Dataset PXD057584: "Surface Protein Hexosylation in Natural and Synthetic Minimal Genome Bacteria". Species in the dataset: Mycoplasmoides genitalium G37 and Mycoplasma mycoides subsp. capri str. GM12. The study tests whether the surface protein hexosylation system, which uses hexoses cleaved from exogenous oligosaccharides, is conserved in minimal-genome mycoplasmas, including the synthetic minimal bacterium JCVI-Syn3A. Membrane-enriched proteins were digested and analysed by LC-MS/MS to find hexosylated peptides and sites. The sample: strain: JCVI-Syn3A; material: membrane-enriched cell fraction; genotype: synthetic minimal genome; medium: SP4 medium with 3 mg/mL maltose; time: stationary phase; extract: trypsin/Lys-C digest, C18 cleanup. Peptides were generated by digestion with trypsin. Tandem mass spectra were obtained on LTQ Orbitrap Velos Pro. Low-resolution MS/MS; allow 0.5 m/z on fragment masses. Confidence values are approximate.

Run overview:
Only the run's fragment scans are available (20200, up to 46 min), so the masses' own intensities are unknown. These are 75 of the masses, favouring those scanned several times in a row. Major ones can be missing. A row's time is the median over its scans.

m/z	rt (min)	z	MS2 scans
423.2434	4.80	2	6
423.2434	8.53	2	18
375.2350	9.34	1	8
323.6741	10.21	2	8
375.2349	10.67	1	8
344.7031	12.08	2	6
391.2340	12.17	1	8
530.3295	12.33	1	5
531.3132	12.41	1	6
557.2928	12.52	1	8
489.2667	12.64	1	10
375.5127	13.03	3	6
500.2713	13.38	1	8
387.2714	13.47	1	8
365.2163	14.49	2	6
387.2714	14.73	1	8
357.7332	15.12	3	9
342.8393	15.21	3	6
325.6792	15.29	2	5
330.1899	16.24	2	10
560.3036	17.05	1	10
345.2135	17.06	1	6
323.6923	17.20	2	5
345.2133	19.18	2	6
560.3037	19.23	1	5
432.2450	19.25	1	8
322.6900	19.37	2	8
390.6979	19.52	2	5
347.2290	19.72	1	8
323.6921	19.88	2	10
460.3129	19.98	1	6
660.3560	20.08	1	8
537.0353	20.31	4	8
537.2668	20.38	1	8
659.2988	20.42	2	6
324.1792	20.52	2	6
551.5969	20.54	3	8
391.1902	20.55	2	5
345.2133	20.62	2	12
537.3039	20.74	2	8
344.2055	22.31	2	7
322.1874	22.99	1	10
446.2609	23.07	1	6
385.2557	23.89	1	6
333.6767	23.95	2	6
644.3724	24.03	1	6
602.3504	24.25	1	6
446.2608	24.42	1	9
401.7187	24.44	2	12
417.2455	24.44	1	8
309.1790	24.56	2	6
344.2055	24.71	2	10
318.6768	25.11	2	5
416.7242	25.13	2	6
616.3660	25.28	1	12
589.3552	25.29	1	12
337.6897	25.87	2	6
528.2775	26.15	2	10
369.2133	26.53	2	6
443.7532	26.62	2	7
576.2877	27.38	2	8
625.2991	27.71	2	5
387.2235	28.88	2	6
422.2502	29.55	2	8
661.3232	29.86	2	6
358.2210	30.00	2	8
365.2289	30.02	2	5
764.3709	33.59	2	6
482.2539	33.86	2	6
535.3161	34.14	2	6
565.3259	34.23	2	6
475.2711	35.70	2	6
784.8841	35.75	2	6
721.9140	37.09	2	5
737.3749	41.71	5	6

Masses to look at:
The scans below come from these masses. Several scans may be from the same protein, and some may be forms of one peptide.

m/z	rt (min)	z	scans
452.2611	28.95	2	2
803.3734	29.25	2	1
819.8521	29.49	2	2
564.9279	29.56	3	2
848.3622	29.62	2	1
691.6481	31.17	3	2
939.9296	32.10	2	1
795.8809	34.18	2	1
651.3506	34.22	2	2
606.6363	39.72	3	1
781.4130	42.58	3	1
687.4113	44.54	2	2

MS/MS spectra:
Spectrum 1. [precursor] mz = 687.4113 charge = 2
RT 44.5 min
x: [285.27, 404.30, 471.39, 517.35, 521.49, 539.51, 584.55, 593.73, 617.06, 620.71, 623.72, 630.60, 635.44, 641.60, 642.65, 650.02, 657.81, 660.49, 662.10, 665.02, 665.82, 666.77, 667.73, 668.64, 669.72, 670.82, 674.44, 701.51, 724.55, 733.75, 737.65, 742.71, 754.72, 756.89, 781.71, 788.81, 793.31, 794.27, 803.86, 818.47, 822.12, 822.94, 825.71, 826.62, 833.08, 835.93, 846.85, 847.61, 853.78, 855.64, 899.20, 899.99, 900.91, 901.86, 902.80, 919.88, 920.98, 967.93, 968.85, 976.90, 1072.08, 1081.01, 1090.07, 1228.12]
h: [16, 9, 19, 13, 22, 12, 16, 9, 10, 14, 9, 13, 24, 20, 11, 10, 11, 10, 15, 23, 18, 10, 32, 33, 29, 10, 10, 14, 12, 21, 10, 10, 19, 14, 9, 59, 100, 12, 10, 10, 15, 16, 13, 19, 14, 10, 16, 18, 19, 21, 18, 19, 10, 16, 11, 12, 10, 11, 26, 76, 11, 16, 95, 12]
Fragment assignments: 521.49 y4+ | 620.71 y5+ | 733.75 y6+ | 919.88 y8+ | 976.90 y9+ | 1090.07 y10+ | 630.60 y12++ | 285.27 b3+ | 641.60 b7+ | 754.72 b8+ | 853.78 b9+ | 967.93 b10+ | 1081.01 b11+ | 1228.12 b12+ | 737.65 b8-NH3+ | 642.65 b7+ isotope
Call: NAVIGSVLVNLFK (very high)

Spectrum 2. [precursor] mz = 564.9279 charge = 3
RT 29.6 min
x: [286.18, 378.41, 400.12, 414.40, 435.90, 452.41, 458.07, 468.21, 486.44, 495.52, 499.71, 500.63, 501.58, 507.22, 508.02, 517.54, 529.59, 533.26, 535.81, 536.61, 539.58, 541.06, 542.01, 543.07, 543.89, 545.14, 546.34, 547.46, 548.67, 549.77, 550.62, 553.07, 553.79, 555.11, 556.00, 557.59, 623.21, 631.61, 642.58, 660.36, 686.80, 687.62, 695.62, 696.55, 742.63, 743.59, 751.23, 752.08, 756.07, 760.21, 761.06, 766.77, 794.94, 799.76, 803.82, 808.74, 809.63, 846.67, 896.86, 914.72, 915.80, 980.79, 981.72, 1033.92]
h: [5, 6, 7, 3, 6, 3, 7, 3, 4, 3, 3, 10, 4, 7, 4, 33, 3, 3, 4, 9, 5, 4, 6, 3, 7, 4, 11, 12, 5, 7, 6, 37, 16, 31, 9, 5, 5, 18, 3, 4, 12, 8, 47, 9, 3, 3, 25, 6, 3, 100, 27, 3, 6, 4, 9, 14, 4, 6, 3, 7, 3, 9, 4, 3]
Fragment assignments: 435.90 y7++ | 631.61 y10++ | 695.62 y11++ | 760.21 y12++ | 803.82 y13++ | 660.36 b6+ | 517.54 y8++ or y4+ | 686.80 y11-NH3++ or y11-H2O++
Call: SSEQEVYDTHQIEK (very high)

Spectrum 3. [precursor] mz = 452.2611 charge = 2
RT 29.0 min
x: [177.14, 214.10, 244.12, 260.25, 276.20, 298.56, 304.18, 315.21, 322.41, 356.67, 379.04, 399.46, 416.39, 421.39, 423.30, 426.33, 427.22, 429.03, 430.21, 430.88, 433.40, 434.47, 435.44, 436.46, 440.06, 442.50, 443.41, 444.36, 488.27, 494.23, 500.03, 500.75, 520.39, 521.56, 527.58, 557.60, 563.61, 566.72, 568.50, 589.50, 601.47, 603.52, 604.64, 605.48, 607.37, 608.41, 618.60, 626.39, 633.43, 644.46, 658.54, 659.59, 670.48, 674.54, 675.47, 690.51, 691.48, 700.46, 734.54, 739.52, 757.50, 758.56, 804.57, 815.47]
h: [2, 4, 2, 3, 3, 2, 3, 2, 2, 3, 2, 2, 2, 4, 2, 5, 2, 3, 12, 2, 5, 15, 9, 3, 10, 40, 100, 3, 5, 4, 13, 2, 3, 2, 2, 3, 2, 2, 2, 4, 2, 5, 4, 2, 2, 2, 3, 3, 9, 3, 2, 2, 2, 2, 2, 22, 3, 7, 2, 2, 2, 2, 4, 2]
Fragment assignments: 260.25 y2+ | 589.50 y5+ | 690.51 y6+ | 804.57 y7+ | 416.39 b4+ | 644.46 b6+ | 626.39 b6-H2O+ | 443.41 precursor-H2O++ | 691.48 y6+ isotope
Call: VNTTVEIK (very high)

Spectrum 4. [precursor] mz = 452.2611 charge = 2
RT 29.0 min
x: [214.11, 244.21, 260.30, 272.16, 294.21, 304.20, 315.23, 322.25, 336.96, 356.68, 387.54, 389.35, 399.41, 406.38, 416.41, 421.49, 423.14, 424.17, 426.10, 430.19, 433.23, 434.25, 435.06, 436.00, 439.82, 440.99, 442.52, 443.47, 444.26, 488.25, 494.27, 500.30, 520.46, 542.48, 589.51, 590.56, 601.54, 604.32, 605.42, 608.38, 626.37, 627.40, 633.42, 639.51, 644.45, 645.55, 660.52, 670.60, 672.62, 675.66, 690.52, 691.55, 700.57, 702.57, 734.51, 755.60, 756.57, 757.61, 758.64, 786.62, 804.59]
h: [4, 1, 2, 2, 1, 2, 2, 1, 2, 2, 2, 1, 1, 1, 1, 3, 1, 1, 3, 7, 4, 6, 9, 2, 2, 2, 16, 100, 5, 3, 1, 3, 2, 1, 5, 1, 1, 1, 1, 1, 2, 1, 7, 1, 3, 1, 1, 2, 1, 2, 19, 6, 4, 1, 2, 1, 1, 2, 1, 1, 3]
Same precursor as scan 3 and at about the same time. Shared peaks include that scan's b6+, y5+, y6+ and y7+.
Fragment assignments: 589.51 y5+ | 690.52 y6+ | 804.59 y7+ | 214.11 b2+ | 315.23 b3+ | 644.45 b6+ | 443.47 precursor-H2O++ | 590.56 y5+ isotope | 645.55 b6+ isotope | 691.55 y6+ isotope
Call: VNTTVEIK (very high)

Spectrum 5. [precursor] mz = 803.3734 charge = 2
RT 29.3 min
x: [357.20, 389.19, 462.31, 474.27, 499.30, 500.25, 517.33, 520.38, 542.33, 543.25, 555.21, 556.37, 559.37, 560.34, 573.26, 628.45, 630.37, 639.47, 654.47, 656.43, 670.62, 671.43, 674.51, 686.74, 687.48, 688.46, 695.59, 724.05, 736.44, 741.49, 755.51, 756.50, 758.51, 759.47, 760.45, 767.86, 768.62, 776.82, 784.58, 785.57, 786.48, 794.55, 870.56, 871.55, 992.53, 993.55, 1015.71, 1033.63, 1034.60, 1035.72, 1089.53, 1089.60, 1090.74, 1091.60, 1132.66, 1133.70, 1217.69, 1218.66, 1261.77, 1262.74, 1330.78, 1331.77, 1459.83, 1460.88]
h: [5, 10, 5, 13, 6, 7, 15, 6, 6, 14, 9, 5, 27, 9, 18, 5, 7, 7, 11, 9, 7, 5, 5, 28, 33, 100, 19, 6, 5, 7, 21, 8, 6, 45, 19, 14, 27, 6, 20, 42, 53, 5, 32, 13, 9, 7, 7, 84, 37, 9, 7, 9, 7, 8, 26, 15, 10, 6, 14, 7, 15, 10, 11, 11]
Fragment assignments: 389.19 y3+ | 654.47 y5+ | 755.51 y6+ | 870.56 y7+ | 1033.63 y8+ | 1132.66 y9+ | 1261.77 y10+ | 695.59 y11++ | 474.27 b4+ | 573.26 b5+ | 736.44 b6+ | 1089.60 b9+ | 1217.69 b10+ | 1330.78 b11+ | 1459.83 b12+ | 499.30 y4-H2O+ | 1015.71 y8-H2O+ | 555.21 b5-H2O+ | 517.33 y4+ or y8++ | 794.55 precursor-H2O++ | 756.50 y6+ isotope | 871.55 y7+ isotope | 1034.60 y8+ isotope | 1090.74 b9+ isotope | 1133.70 y9+ isotope | 1218.66 b10+ isotope | 1262.74 y10+ isotope | 1331.77 b11+ isotope | 1460.88 b12+ isotope
Call: SEQEVYDTHQIEK (very high)

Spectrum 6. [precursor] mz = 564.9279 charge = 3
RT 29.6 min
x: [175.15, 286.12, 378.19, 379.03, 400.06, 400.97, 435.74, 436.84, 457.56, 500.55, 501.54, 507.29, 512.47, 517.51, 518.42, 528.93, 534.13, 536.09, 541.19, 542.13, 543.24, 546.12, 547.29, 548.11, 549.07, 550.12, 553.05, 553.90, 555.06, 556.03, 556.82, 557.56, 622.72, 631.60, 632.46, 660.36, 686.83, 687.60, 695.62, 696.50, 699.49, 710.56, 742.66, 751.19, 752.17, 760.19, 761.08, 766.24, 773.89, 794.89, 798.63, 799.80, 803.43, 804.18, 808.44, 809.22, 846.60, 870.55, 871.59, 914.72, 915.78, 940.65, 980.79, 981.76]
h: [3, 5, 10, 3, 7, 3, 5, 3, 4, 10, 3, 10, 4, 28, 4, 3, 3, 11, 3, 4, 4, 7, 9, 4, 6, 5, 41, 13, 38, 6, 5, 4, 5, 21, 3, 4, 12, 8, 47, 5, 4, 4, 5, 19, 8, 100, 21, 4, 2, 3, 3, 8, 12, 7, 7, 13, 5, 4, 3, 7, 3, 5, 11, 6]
The same precursor as scan 2 and at about the same time. Recurring here: that scan's b6+, y7++, y10++, y11++, y12++ and y13++.
Fragment assignments: 870.55 y7+ | 435.74 y7++ | 631.60 y10++ | 695.62 y11++ | 760.19 y12++ | 507.29 y12+++ | 803.43 y13++ | 536.09 y13+++ | 175.15 b2+ | 660.36 b6+ | 773.89 b13++ | 286.12 b3-H2O+ | 543.24 b5-H2O+ | 378.19 y6++ or y9+++ | 517.51 y8++ or y4+ | 686.83 y11-NH3++ or y11-H2O++ | 751.19 y12-H2O++ or y12-NH3++
Call: SSEQEVYDTHQIEK (very high)

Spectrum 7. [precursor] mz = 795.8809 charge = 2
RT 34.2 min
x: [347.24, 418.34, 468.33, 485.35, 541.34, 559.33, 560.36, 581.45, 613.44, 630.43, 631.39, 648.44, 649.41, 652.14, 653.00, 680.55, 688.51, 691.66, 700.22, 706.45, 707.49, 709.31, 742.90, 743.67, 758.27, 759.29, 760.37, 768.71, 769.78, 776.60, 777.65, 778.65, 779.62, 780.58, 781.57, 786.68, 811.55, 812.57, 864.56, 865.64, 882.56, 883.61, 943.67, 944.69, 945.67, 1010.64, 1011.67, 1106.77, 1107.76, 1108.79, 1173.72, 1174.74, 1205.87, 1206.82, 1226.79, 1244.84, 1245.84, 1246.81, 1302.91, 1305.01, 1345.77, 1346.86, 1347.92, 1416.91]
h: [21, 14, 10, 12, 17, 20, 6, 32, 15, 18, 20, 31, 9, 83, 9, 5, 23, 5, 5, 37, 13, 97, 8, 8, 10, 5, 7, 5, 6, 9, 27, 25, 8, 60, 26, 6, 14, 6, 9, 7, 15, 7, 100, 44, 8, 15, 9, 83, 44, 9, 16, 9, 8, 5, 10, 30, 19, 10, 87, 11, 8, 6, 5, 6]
Fragment assignments: 347.24 y3+ | 418.34 y4+ | 581.45 y5+ | 780.58 y7+ | 943.67 y8+ | 1106.77 y9+ | 1205.87 y10+ | 1302.91 y11+ | 652.14 y11++ | 709.31 y12++ | 485.35 b5+ | 648.44 b6+ | 811.55 b7+ | 882.56 b8+ | 1010.64 b9+ | 1173.72 b10+ | 1244.84 b11+ | 1345.77 b12+ | 691.66 y6-H2O+ | 468.33 b5-NH3+ | 630.43 b6-H2O+ | 631.39 b6-NH3+ | 864.56 b8-H2O+ | 1226.79 b11-H2O+ | 649.41 b6+ isotope | 781.57 y7+ isotope | 812.57 b7+ isotope | 883.61 b8+ isotope | 944.69 y8+ isotope | 1011.67 b9+ isotope | 1107.76 y9+ isotope | 1174.74 b10+ isotope | 1206.82 y10+ isotope | 1245.84 b11+ isotope | 1346.86 b12+ isotope
Call: SSNPVYYAQYATAR (very high)

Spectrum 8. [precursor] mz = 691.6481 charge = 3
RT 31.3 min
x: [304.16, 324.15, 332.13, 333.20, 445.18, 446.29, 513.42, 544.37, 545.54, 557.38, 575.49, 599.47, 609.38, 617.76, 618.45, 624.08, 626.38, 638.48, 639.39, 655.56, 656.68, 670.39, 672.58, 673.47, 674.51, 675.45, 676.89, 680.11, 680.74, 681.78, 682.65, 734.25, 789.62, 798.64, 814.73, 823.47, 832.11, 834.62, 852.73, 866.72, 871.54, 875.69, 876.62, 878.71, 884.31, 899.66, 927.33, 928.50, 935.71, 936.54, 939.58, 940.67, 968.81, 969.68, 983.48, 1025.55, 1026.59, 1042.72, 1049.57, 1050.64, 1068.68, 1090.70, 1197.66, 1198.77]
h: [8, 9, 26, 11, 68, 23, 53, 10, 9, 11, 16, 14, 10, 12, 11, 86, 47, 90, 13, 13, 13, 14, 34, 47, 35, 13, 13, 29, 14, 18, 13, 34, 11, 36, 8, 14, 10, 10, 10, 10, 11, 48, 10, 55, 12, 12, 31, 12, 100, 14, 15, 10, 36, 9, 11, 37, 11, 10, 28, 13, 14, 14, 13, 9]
Fragment assignments: 927.33 y7+ | 1090.70 y8+ | 832.11 y13++ | 875.69 y14++ | 968.81 y15++ | 324.15 b2+ | 884.31 b7+ | 983.48 b8+ | 681.78 b11++ | 814.73 b13++ | 557.38 y4-NH3+ | 928.50 y7+ isotope
Call: HWSSEQEVYDTHQIE[Carbamidomethyl]K (low); HWSSEQEVYDTHQIEK[Carbamidomethyl] (very low); HWSSEQEVYDTH[Carbamidomethyl]QIEK (very low)
The fragments leave the site open.

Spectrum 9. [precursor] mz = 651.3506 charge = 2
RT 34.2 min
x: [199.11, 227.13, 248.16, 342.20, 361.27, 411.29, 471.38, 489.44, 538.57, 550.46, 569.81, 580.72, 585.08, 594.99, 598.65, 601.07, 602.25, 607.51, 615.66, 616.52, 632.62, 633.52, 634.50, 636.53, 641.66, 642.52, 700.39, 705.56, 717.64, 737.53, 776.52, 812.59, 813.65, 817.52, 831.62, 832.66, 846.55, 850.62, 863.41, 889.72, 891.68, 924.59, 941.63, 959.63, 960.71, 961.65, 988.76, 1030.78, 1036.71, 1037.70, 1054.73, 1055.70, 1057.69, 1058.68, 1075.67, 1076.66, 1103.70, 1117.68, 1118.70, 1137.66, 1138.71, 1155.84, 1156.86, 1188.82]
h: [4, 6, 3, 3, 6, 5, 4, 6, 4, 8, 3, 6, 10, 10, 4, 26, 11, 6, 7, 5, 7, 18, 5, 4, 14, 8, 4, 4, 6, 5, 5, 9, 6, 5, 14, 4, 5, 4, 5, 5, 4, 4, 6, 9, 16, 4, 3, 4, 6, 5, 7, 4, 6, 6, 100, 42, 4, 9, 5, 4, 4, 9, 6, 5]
Fragment assignments: 248.16 y2+ | 361.27 y3+ | 489.44 y4+ | 717.64 y6+ | 831.62 y7+ | 960.71 y8+ | 1075.67 y9+ | 1188.82 y10+ | 594.99 y10++ | 342.20 b3+ | 941.63 b8+ | 1054.73 b9+ | 1155.84 b10+ | 1057.69 y9-H2O+ | 924.59 b8-NH3+ | 1036.71 b9-H2O+ | 1137.66 b10-H2O+ | 1138.71 b10-NH3+ | 832.66 y7+ isotope | 961.65 y8+ isotope | 1055.70 b9+ isotope | 1076.66 y9+ isotope | 1156.86 b10+ isotope
Call: IIDENN[Deamidated]LQLTK (high); IIDEN[Deamidated]NLQLTK (very low)
The fragments leave the site open.

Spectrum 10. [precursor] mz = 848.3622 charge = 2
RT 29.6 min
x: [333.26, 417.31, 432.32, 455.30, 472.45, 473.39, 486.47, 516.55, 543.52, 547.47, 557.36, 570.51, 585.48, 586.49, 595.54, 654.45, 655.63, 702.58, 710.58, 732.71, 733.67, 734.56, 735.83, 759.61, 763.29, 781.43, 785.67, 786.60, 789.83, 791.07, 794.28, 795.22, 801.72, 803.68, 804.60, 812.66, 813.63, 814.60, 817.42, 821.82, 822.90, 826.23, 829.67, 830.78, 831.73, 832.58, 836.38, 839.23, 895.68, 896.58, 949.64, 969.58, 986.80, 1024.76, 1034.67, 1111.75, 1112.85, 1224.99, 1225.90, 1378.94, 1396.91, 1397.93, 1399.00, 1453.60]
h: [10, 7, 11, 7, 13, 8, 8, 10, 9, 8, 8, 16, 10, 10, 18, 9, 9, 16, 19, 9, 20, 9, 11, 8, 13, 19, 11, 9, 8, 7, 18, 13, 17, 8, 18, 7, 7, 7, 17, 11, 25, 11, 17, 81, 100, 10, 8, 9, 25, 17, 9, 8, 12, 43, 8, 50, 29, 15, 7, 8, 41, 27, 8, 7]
Fragment assignments: none
Call: no reliable match

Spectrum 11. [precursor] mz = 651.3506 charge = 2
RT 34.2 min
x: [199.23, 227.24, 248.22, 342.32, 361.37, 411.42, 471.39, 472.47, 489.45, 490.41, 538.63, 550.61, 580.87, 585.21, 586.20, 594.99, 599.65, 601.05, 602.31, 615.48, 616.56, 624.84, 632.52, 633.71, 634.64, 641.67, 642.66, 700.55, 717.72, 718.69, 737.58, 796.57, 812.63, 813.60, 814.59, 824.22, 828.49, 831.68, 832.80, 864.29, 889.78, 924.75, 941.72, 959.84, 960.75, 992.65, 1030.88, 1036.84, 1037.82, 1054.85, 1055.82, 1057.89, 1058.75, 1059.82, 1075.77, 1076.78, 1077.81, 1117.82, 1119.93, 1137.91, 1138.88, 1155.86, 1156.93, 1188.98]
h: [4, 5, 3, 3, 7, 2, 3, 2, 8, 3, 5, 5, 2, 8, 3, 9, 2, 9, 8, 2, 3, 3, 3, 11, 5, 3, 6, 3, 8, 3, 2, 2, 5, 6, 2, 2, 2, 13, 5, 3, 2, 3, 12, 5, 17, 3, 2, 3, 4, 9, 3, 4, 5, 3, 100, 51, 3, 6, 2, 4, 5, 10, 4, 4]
Same precursor as scan 9 and at about the same time. Shared peaks include that scan's y2+, y3+, y4+, y6+, y7+, y8+, y9+ and y10++.
Fragment assignments: 248.22 y2+ | 361.37 y3+ | 489.45 y4+ | 717.72 y6+ | 831.68 y7+ | 960.75 y8+ | 1075.77 y9+ | 594.99 y10++ | 227.24 b2+ | 342.32 b3+ | 941.72 b8+ | 1054.85 b9+ | 1155.86 b10+ | 1058.75 y9-NH3+ | 796.57 b7-NH3+ | 924.75 b8-NH3+ | 1036.84 b9-H2O+ | 1037.82 b9-NH3+ | 1137.91 b10-H2O+ | 1138.88 b10-NH3+ | 490.41 y4+ isotope | 718.69 y6+ isotope | 832.80 y7+ isotope | 1055.82 b9+ isotope | 1059.82 y9-NH3+ isotope | 1076.78 y9+ isotope | 1156.93 b10+ isotope
Call: IIDENN[Deamidated]LQLTK (moderate); IIDEN[Deamidated]NLQLTK (very low)
The fragments leave the site open.

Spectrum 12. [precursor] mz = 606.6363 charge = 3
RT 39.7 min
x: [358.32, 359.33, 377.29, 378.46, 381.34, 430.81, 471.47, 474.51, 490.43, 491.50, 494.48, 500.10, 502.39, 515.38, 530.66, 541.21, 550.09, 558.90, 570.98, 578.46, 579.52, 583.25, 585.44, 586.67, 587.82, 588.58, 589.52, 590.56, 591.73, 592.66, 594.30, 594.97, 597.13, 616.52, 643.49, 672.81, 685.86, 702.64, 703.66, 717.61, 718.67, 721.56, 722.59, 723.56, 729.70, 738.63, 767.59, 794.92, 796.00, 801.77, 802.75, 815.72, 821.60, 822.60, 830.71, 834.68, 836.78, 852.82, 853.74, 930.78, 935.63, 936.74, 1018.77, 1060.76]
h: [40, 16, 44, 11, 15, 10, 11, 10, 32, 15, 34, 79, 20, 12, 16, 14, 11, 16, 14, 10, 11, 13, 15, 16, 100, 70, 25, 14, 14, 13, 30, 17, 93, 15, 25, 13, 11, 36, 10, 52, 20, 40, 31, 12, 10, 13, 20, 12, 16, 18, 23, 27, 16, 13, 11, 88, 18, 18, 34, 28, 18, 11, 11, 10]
Fragment assignments: 474.51 y4+ | 587.82 y5+ | 702.64 y6+ | 815.72 y7+ | 930.78 y8+ | 502.39 b9++ | 558.90 b10++ | 616.52 b11++ | 729.70 b13++ | 836.78 b15++ | 358.32 b4-H2O+ | 703.66 y6+ isotope
Call: SSNSHM[Oxidation]DLDLDLITLK (very high)

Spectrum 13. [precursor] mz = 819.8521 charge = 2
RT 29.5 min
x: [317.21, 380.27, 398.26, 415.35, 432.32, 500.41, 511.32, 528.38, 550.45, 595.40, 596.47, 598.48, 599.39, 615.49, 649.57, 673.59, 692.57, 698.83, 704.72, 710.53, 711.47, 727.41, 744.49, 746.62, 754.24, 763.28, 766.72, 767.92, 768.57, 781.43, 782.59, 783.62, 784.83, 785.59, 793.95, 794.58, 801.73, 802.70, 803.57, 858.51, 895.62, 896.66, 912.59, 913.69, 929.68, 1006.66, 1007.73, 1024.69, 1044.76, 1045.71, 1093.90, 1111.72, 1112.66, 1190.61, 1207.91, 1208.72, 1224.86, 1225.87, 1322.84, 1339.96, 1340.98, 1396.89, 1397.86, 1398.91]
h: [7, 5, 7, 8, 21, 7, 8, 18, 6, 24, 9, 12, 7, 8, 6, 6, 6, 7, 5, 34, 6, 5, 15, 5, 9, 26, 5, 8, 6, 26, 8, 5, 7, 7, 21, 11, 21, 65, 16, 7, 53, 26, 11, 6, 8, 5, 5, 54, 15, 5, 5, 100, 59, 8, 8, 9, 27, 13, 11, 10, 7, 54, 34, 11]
Fragment assignments: 317.21 y3+ | 432.32 y4+ | 595.40 y5+ | 710.53 y6+ | 781.43 y7+ | 895.62 y8+ | 1024.69 y9+ | 1111.72 y10+ | 1224.86 y11+ | 1339.96 y12+ | 1396.89 y13+ | 763.28 y14++ | 415.35 b4+ | 528.38 b5+ | 615.49 b6+ | 744.49 b7+ | 858.51 b8+ | 929.68 b9+ | 1044.76 b10+ | 692.57 y6-H2O+ | 1006.66 y9-H2O+ | 1007.73 y9-NH3+ | 754.24 y14-H2O++ | 398.26 b4-NH3+ | 511.32 b5-NH3+ | 598.48 b6-NH3+ | 727.41 b7-NH3+ | 912.59 b9-NH3+ | 1190.61 b11-NH3+ | 500.41 a5+ | 1207.91 b11+ or y11-NH3+ | 1322.84 b12+ or y12-NH3+ | 596.47 y5+ isotope | 711.47 y6+ isotope | 782.59 y7+ isotope | 896.66 y8+ isotope | 913.69 b9-NH3+ isotope | 1045.71 b10+ isotope | 1112.66 y10+ isotope | 1225.87 y11+ isotope | 1340.98 y12+ isotope | 1397.86 y13+ isotope
Call: NQGDLSENADYDAAR (very high)

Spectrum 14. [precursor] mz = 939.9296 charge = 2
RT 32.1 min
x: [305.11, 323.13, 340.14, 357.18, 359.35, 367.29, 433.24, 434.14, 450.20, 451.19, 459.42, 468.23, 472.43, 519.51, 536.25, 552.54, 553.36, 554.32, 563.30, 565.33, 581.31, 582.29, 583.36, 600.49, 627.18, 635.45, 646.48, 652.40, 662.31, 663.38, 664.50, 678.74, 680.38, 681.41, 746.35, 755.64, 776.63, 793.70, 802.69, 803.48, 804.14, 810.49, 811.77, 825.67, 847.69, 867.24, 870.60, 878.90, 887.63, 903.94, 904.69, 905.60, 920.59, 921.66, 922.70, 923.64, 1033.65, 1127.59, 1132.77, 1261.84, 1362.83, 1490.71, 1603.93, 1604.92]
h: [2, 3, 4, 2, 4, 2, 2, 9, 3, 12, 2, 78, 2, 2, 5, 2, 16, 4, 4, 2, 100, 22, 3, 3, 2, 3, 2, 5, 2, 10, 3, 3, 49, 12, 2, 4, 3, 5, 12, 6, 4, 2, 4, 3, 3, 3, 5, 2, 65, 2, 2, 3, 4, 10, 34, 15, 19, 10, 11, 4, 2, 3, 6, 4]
Against scan 5, this peptide measures about 273.11 Da heavier. The peaks in common include that scan's y6+, y7+, y8+, y9+ and y10+. Shifted by that mass: that scan's b9+ to 1362.83 (b11+ here), b10+ to 1490.71 (b12+ here), b11+ to 1603.93 (b13+ here).
Fragment assignments: 755.64 y6+ | 870.60 y7+ | 1033.65 y8+ | 1132.77 y9+ | 1261.84 y10+ | 1362.83 b11+ | 1490.71 b12+ | 1603.93 b13+ | 802.69 b13++ | 472.43 b4-H2O+ | 600.49 b5-H2O+ | 1604.92 b13+ isotope
Call: WSSEQEVYDTHQIEK (high)

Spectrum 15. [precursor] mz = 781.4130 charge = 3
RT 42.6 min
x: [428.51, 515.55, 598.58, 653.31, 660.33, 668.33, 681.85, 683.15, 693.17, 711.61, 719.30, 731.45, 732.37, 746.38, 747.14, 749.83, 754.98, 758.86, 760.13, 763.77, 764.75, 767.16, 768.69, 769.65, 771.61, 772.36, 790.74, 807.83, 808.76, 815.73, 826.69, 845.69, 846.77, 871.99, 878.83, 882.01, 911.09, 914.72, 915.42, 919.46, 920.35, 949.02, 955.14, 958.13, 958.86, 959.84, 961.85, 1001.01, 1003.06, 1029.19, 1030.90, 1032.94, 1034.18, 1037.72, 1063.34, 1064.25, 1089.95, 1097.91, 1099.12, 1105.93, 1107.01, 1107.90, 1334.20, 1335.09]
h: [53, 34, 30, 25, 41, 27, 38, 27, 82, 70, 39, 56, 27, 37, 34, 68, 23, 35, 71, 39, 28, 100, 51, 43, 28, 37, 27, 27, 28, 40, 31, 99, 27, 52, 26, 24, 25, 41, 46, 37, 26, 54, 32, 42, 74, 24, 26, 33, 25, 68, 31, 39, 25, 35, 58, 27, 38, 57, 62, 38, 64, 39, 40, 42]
Fragment assignments: 428.51 y4+ | 515.55 y5+ | 845.69 y8+ | 711.61 b7+ | 826.69 b8+ | 693.17 b13++ | 749.83 b14++ | 914.72 b17++ | 958.13 b18++ | 1063.34 b20++ | 807.83 y15-H2O++ | 846.77 y8+ isotope
Call: [Carbamidomethyl]-IVGAIEADPFSNLISNESPIAK (very low)

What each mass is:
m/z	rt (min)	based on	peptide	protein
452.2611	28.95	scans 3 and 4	VNTTVEIK	greA
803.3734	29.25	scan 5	SEQEVYDTHQIEK	argS
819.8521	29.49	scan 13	NQGDLSENADYDAAR	greA
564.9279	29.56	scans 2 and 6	SSEQEVYDTHQIEK	argS
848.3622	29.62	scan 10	unlabelled	-
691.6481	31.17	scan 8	HWSSEQEVYDTHQIE[Carbamidomethyl]K (only a guess)	argS, if the peptide is right
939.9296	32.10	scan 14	WSSEQEVYDTHQIEK	argS
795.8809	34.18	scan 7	SSNPVYYAQYATAR	argS
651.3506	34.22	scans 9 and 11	IIDENN[Deamidated]LQLTK (site uncertain)	argS
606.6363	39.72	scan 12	SSNSHM[Oxidation]DLDLDLITLK	argS
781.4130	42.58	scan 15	[Carbamidomethyl]-IVGAIEADPFSNLISNESPIAK (only a guess)	greA, if the peptide is right
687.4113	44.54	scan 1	NAVIGSVLVNLFK	argS

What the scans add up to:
- Scans 1, 2, 5, 6, 7, 9, 11, 12 and 14: 7 peptides of Arginine--tRNA ligase (argS, Q6MT14, Mycoplasma mycoides). These scans cover residues 136-148, 258-272, 412-427, 429-442 and 516-526 of its 554 residues. Scan 8 may belong here too.
- Scans 3, 4 and 13: 2 peptides of Transcription elongation factor GreA (greA, Q6MTU9, Mycoplasma mycoides). These scans cover residues 39-53 and 136-143 of its 157 residues. Scan 15 may belong here too.